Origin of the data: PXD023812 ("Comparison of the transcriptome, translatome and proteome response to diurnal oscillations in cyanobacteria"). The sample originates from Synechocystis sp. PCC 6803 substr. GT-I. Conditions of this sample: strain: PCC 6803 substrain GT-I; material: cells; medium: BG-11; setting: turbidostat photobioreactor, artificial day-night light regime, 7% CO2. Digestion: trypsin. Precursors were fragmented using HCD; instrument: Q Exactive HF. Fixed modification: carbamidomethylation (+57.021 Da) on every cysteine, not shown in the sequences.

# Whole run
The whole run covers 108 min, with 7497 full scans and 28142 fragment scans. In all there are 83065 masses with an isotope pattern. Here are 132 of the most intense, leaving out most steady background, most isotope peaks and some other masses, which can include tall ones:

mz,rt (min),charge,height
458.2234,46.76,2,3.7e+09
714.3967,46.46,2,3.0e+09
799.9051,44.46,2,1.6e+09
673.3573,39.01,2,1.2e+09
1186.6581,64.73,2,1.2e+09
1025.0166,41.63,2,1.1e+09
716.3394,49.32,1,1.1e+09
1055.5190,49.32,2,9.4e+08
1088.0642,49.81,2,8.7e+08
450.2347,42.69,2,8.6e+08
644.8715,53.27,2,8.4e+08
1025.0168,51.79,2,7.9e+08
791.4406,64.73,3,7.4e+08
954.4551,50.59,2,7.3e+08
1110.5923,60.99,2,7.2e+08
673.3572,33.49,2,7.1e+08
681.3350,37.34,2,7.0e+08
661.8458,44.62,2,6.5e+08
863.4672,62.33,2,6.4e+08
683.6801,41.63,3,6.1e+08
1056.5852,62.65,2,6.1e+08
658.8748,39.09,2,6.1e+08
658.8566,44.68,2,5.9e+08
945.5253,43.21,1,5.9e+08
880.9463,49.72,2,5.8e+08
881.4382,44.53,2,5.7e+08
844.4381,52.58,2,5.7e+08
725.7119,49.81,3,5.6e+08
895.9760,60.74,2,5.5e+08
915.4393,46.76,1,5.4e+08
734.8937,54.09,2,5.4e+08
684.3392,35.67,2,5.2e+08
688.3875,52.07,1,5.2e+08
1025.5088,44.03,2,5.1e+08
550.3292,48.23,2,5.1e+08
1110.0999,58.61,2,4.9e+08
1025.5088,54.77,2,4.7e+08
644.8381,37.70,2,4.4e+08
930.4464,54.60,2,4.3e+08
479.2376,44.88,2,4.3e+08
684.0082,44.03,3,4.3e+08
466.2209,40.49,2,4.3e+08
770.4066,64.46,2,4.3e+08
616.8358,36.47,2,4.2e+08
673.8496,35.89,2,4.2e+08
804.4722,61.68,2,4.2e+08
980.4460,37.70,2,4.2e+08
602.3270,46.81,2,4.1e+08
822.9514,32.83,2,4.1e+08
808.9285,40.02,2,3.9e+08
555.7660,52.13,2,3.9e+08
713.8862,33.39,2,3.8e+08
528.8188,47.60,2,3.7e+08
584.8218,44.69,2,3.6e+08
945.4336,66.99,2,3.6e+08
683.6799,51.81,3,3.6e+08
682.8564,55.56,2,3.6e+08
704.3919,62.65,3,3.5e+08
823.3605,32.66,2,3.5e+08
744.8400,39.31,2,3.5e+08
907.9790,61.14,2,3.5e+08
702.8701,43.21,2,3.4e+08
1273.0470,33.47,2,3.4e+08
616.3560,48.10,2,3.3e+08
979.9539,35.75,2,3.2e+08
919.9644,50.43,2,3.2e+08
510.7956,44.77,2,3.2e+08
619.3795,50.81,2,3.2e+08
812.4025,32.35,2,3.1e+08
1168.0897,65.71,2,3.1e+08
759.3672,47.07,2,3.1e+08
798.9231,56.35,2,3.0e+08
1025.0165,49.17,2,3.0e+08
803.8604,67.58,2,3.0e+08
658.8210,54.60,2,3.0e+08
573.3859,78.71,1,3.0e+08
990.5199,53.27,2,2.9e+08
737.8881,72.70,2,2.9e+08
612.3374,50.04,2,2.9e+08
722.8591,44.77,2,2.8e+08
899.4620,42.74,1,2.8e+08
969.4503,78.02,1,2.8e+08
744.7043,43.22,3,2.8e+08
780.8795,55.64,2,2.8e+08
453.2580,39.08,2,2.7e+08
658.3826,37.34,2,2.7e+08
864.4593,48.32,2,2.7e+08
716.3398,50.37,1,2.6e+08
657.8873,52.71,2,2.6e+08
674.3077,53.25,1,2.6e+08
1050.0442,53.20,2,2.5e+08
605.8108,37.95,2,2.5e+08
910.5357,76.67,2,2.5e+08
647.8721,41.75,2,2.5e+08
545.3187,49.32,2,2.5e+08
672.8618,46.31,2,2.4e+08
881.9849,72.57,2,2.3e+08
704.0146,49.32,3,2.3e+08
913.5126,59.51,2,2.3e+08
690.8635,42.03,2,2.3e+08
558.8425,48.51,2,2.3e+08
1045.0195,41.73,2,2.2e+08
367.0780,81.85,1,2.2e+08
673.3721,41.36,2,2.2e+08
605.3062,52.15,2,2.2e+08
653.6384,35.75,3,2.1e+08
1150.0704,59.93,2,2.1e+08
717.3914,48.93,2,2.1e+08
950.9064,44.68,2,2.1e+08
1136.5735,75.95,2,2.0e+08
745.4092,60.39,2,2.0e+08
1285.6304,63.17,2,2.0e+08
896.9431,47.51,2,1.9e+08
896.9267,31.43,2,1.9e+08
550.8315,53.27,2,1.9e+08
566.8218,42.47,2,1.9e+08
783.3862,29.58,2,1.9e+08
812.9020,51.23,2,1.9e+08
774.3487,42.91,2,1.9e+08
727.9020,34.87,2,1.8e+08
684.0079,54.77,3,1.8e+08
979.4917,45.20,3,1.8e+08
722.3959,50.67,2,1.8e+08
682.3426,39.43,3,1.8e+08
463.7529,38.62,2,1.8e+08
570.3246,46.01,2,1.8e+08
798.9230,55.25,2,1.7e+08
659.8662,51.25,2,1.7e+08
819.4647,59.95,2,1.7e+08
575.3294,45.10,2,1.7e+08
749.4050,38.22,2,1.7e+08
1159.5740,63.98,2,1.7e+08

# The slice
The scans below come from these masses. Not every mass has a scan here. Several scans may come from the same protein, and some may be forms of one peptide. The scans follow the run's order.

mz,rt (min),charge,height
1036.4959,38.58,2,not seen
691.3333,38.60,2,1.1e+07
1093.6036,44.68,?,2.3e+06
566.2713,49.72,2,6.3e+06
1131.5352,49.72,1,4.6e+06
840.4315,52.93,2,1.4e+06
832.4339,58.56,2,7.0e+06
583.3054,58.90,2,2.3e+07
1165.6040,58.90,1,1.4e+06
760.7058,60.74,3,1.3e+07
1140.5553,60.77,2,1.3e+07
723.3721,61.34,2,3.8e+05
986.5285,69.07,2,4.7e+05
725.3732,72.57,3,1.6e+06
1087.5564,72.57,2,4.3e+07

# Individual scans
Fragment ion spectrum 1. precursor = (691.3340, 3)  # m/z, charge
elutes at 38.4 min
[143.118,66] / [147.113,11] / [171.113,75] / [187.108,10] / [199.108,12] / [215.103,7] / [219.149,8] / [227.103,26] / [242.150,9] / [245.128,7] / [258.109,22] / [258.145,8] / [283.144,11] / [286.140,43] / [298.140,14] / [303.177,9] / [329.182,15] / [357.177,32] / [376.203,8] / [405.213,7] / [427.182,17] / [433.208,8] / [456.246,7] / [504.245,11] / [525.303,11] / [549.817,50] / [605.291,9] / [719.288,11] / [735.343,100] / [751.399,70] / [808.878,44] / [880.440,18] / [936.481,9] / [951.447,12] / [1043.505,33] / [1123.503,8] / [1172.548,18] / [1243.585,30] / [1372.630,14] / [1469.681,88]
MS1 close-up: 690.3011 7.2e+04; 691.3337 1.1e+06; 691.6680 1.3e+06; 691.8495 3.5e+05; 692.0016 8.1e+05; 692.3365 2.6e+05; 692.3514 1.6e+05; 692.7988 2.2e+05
Proposed sequence: VAADVFPEAEYEPESYKK
Match confidence: 0.99
Peak assignments:
y12 2+ 735.34
y12 1469.68
b2 171.11
y6 751.40
a2 143.12
y13 2+ 808.88
int ADV 286.14
y8 1043.51
b4 357.18
y10 1243.59
int PE 227.10
int AAD 258.11
y7 880.44
y9 1172.55
int PEAE 427.18
a4 329.18
int PEA 298.14
y11 1372.63
y16 2+ 951.45
int PE-CO 199.11
int PEAEYE 719.29
y4 525.30
y1 147.11
int DV-CO 187.11
int PESYK 605.29
b3 242.15
y6 2+ 376.20
int ADVF 433.21
int DV 215.10
int FP 245.13
b5 456.25

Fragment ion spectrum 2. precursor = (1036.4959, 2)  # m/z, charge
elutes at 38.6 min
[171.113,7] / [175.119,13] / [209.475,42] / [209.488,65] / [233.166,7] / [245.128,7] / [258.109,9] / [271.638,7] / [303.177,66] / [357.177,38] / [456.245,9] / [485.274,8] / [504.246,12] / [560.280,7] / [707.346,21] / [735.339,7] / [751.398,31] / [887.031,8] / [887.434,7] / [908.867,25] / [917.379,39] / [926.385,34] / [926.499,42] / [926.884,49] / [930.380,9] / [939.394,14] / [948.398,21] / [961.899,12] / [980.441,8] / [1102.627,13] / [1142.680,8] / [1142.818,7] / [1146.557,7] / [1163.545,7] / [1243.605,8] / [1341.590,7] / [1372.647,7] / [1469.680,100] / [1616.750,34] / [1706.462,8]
The same neutral mass as scan 1, at another charge and at about the same time. The peaks in common include scan 1's b2, b4, b5, y6, y12 and y12 2+.
Proposed sequence: VAADVFPEAEYEPESYKK
Match confidence: 0.90
Peak assignments:
y12 1469.68
b4 357.18
y13 1616.75
y6 751.40
int AAD 258.11
b5 456.25
b2 171.11
y12 2+ 735.34

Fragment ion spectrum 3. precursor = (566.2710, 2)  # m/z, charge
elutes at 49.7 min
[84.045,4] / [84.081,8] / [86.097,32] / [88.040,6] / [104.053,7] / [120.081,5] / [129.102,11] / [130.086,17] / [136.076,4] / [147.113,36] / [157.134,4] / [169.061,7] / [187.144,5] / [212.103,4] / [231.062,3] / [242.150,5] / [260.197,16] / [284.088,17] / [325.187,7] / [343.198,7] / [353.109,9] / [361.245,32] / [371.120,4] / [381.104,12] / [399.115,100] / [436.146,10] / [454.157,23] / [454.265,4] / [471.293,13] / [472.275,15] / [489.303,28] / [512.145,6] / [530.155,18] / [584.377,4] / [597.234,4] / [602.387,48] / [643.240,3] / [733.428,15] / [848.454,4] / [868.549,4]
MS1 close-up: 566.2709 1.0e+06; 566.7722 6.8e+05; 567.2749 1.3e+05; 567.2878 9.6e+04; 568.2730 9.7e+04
Proposed sequence: (-17.03)-QGDDMLQTLK
Match confidence: 0.99
Peak assignments:
b4 399.12
y5 602.39
y1 147.11
y3 361.25
L/I immonium 86.10
y4 489.30
b5 530.16
b3 284.09
y1-NH3 130.09
y2 260.20
y4-NH3 472.28
y6 733.43
y4-H2O 471.29
b4-H2O 381.10
y1-H2O 129.10
K-NH3 immonium 84.08
b2 169.06
int LQT-H2O 325.19
M immonium 104.05
int LQT 343.20
D immonium 88.04
b5-H2O 512.15
int LQ 242.15
y7 848.45
a1 84.05
y5-H2O 584.38
a4 371.12
int DD 231.06
b6 643.24

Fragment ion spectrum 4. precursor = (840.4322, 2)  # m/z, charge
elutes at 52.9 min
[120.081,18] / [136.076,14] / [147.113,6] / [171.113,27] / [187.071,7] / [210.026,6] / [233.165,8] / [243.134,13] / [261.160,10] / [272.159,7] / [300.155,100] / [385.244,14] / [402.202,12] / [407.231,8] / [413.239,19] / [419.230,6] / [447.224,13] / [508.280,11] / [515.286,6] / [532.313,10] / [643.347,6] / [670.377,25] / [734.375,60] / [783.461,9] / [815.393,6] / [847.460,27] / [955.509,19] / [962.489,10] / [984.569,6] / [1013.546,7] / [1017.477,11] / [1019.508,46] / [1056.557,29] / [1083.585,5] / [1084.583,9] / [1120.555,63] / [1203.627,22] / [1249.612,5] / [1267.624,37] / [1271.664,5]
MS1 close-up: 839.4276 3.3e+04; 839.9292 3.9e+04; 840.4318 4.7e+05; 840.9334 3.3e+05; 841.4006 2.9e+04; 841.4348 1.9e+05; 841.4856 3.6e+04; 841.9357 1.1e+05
Proposed sequence: LGELFTGDLPETM(+15.99)IK
Match confidence: 0.99
Peak assignments:
b3 300.16
y10 1120.56
y6 734.38
y9 1019.51
y11 1267.62
y10-CH4SO 1056.56
b2 171.11
y7 847.46
y6-CH4SO 670.38
y11-CH4SO 1203.63
b4 413.24
y9-CH4SO 955.51
F immonium 120.08
a4 385.24
int GELF 447.22
int EL 243.13
y4 508.28
int LF 261.16
y8 962.49
y7-CH4SO 783.46
y3 407.23
int LF-CO 233.17
a3 272.16
int GE 187.07
y1 147.11
int LFTG 419.23
b8-H2O 815.39
b6-H2O 643.35
y11-H2O 1249.61

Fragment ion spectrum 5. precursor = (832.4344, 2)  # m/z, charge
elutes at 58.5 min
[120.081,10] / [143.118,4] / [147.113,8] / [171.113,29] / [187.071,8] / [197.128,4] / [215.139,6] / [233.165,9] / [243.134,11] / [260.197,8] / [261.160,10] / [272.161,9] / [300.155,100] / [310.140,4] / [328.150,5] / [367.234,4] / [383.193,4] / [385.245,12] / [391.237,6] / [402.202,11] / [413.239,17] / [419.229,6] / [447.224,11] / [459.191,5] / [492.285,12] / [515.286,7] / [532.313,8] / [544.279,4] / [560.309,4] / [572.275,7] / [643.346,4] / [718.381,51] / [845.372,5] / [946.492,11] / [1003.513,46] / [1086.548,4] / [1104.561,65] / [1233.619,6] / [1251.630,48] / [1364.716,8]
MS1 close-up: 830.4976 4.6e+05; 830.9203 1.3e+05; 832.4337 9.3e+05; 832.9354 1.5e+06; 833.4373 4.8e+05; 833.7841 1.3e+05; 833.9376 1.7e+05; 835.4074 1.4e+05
Relative to scan 4, the neutral mass is about 16.00 Da lighter. The peaks in common include scan 4's b2, b3, b4 and y1. Moved by the same mass: that scan's y3 to 391.24, y4 to 492.29, y9 to 1003.51, y10 to 1104.56, y11 to 1251.63.
Proposed sequence: LGELFTGDLPETMIK
Match confidence: 0.99
Peak assignments:
b3 300.16
y10 1104.56
b7 718.38
y11 1251.63
y9 1003.51
b2 171.11
b4 413.24
a4 385.25
y4 492.29
b9 946.49
int EL 243.13
int GELF 447.22
int LF 261.16
F immonium 120.08
a3 272.16
int LF-CO 233.17
y1 147.11
int GE 187.07
y12 1364.72
a5 532.31
y2 260.20
int PETMI 572.28
y11-H2O 1233.62
y3 391.24
int EL-CO 215.14
int LFTG 419.23
int PETM 459.19
int PET 328.15
a2 143.12
b6-H2O 643.35
b5 560.31
int GDLP 383.19
y10-H2O 1086.55
int PET-H2O 310.14

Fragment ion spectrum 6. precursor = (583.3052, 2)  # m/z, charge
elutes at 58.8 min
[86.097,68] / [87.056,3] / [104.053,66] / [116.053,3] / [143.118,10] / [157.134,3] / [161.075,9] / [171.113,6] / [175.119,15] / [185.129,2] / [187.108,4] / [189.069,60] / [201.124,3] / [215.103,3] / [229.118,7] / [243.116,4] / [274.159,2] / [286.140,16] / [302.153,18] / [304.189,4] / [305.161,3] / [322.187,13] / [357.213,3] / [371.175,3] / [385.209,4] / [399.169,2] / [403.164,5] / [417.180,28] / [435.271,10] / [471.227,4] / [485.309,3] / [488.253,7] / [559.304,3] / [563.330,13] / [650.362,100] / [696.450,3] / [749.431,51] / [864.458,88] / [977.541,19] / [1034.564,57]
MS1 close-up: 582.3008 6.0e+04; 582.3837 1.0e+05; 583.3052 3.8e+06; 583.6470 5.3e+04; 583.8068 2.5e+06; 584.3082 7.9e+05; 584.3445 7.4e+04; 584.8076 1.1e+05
Proposed sequence: MGLDVSQLFR
Match confidence: 0.99
Peak assignments:
y5 650.36
y7 864.46
L/I immonium 86.10
M immonium 104.05
b2 189.07
y9 1034.56
y6 749.43
b4 417.18
y8 977.54
b3 302.15
int GLD 286.14
y1 175.12
y4 563.33
y2 322.19
y3 435.27
int GL-CO 143.12
a2 161.08
int LD 229.12
int GL 171.11
int GLDV 385.21
int VS 187.11
int DV 215.10
int LD-CO 201.12
y2-NH3 305.16
b4-H2O 399.17
a3 274.16

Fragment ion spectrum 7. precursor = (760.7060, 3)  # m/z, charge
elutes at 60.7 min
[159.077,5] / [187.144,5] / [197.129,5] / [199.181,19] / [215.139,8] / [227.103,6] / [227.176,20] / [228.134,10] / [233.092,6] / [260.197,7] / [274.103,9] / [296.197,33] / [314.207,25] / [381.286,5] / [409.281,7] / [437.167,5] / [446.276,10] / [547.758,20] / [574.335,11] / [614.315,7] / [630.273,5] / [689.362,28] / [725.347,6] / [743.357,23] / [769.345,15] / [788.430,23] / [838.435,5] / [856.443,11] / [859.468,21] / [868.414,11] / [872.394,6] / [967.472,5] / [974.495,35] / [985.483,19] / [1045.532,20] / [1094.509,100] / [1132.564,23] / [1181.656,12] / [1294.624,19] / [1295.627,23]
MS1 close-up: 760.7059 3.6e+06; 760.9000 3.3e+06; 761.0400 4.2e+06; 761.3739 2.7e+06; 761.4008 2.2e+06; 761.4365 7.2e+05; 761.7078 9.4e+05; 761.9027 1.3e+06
Proposed sequence: ITAQAEEIEYSADAVDQWLK
Match confidence: 0.99
Peak assignments:
y8 974.50
y5 689.36
y6 788.43
y11 1295.63
y10 1132.56
b7 743.36
y7 859.47
y9 1045.53
b9 985.48
y4 574.34
b8 856.44
y3 446.28
int SAD 274.10
b2 215.14
b6 614.32
y2 260.20
b7-H2O 725.35
a2 187.14
int YSAD 437.17
int SA 159.08
b9-H2O 967.47
b2-H2O 197.13
b8-H2O 838.44
Likely also present: LLSLPEVGGWYMR, 2+, precursor 760.90. Ions: b2 227.18, b3 314.21, y6 769.35, y7 868.41, y9 1094.51, y11 1294.62

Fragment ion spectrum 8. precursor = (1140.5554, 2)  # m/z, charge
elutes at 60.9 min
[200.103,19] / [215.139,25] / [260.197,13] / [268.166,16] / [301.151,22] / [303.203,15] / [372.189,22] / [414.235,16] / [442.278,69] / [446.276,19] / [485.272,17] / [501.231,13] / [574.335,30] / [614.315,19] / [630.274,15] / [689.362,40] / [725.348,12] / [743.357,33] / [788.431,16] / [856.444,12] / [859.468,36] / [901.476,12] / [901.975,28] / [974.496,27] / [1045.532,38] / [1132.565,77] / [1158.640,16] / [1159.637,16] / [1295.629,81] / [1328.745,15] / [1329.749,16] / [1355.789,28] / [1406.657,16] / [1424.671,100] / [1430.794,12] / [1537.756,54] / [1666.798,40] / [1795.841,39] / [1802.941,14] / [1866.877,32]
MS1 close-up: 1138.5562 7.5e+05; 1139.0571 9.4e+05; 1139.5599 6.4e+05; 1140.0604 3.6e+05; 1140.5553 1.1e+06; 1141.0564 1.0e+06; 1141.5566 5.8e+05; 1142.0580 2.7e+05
Same neutral mass as scan 7, at another charge and at about the same time. Recurring here: scan 7's y4, y5, y6, y7, y8, y9, y10 and y11.
Proposed sequence: ITAQAEEIEYSADAVDQWLK
Match confidence: 0.99
Peak assignments:
y12 1424.67
y11 1295.63
y10 1132.57
y13 1537.76
y5 689.36
y14 1666.80
y15 1795.84
y9 1045.53
y7 859.47
b7 743.36
y16 1866.88
y4 574.34
y8 974.50
b2 215.14
int TAQA 372.19
int TAQ 301.15
y3 446.28
int AQ 200.10
b6 614.32
b5 485.27
y12-H2O 1406.66
b4 414.24
b3-H2O 268.17
y6 788.43
y2 260.20
b7-H2O 725.35
b8 856.44

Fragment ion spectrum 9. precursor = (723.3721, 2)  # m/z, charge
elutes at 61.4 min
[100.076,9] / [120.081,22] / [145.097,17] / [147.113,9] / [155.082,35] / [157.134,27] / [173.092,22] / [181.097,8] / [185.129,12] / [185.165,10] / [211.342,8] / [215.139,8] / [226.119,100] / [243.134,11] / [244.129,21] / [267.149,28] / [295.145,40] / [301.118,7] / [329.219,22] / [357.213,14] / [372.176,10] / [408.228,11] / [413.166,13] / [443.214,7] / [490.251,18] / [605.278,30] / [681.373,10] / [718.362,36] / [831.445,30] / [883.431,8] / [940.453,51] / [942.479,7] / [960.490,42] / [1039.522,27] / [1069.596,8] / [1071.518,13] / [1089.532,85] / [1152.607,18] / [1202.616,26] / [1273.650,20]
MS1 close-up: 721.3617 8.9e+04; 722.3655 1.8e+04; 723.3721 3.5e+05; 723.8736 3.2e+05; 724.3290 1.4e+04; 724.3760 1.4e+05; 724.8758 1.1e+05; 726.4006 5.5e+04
Proposed sequence: ATAIEELIDDS(+27.99)IK
Match confidence: 0.65
Peak assignments:
b3-H2O 226.12
y9 1089.53
y8 960.49
y6 718.36
b2-H2O 155.08
y7 831.45
y5 605.28
int AI-CO 157.13
y10 1202.62
b2 173.09
a4 329.22
b3 244.13
y11 1273.65
y4 490.25
a2 145.10
b4 357.21
b10 1071.52
int AI 185.13
int IE 243.13
int IEE 372.18
y1 147.11
int IE-CO 215.14
y8-H2O 942.48
int AIEE 443.21

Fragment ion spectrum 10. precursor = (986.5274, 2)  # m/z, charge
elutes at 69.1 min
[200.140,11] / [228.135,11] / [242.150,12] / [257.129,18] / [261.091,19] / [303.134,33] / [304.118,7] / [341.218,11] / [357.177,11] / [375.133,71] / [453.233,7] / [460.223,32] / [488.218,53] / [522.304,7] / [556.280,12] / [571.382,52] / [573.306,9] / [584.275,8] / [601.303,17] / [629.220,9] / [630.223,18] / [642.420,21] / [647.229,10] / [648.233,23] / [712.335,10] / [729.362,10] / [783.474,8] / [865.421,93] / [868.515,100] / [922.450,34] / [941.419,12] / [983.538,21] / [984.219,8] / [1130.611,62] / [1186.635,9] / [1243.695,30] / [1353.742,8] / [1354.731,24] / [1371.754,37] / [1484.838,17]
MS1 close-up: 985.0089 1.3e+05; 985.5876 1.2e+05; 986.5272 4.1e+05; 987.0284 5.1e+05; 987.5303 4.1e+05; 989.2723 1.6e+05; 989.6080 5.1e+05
Proposed sequence: MENLIQIFDPEAPLTIK
Match confidence: 0.99
Peak assignments:
y8 868.52
b3 375.13
y10 1130.61
b4 488.22
y5 571.38
y12 1371.75
a4 460.22
y11 1243.70
y12-NH3 1354.73
y6 642.42
y9 983.54
b2 261.09
y13 1484.84
b5 601.30
int IQ 242.15
int NL-CO 200.14
int NLI 341.22
int ENL 357.18
int NL 228.14
b6-NH3 712.34
b6 729.36
a5 573.31
b5-NH3 584.28
y12-H2O 1353.74

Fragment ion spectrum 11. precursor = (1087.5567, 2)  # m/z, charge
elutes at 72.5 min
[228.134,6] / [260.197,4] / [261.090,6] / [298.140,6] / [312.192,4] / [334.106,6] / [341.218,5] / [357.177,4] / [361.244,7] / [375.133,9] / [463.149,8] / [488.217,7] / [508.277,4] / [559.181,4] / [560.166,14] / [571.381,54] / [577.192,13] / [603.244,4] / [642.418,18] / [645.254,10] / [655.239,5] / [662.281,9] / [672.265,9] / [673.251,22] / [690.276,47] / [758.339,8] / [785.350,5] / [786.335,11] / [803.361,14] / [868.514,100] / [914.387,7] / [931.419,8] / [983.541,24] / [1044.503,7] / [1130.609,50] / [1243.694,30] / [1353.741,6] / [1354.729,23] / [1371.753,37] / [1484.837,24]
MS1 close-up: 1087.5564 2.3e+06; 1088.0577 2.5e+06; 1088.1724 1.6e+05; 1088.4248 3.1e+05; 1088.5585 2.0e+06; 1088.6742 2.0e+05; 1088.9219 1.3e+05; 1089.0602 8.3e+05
Relative to scan 10, the neutral mass is about 202.06 Da heavier. The peaks in common include scan 10's y5, y6, y8, y9, y10, y11, y12 and y13. Moved by the same mass: scan 10's b2 to 463.15 (b4 here), b3 to 577.19 (b5 here), b4 to 690.28 (b6 here), b5 to 803.36 (b7 here), b6 to 931.42 (b8 here).
Proposed sequence: SDMENLIQIFDPEAPLTIK
Match confidence: 0.99
Peak assignments:
y8 868.51
y5 571.38
y10 1130.61
b6 690.28
y12 1371.75
y11 1243.69
y9 983.54
y13 1484.84
y12-NH3 1354.73
b6-NH3 673.25
y6 642.42
b7 803.36
b5-NH3 560.17
b5 577.19
b7-NH3 786.34
int MEN 375.13
b6-H2O 672.27
a6 662.28
b8 931.42
b4 463.15
y3 361.24
b9 1044.50
int MENL 488.22
b8-NH3 914.39
b3 334.11
y12-H2O 1353.74
int ME 261.09
int NL 228.13
int PEA 298.14
int NLI 341.22
b7-H2O 785.35
int ENL 357.18
b5-H2O 559.18
y2 260.20
int PEAPL 508.28
int PLT 312.19

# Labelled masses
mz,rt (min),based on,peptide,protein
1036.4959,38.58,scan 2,VAADVFPEAEYEPESYKK,tig
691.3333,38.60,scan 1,VAADVFPEAEYEPESYKK,tig
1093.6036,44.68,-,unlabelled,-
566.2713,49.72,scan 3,(-17.03)-QGDDMLQTLK,tig
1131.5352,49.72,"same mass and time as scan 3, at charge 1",(-17.03)-QGDDMLQTLK,tig
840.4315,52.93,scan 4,LGELFTGDLPETM(+15.99)IK,tig
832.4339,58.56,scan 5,LGELFTGDLPETMIK,tig
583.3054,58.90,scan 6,MGLDVSQLFR,tig
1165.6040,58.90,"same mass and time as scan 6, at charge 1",MGLDVSQLFR,tig
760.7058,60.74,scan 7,ITAQAEEIEYSADAVDQWLK,tig
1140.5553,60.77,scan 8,ITAQAEEIEYSADAVDQWLK,tig
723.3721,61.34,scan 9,ATAIEELIDDS(+27.99)IK (uncertain),"tig, if the peptide is right"
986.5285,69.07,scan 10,MENLIQIFDPEAPLTIK,tig
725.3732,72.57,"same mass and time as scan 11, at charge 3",SDMENLIQIFDPEAPLTIK,tig
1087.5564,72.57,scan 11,SDMENLIQIFDPEAPLTIK,tig

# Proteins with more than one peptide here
- Scans 1, 2, 3, 4, 5, 6, 7, 8, 10 and 11: 7 peptides of Trigger factor (tig, Q55511). These scans cover residues 95-151, 309-323 and 340-359 of its 471 residues. Scan 9 may belong here too.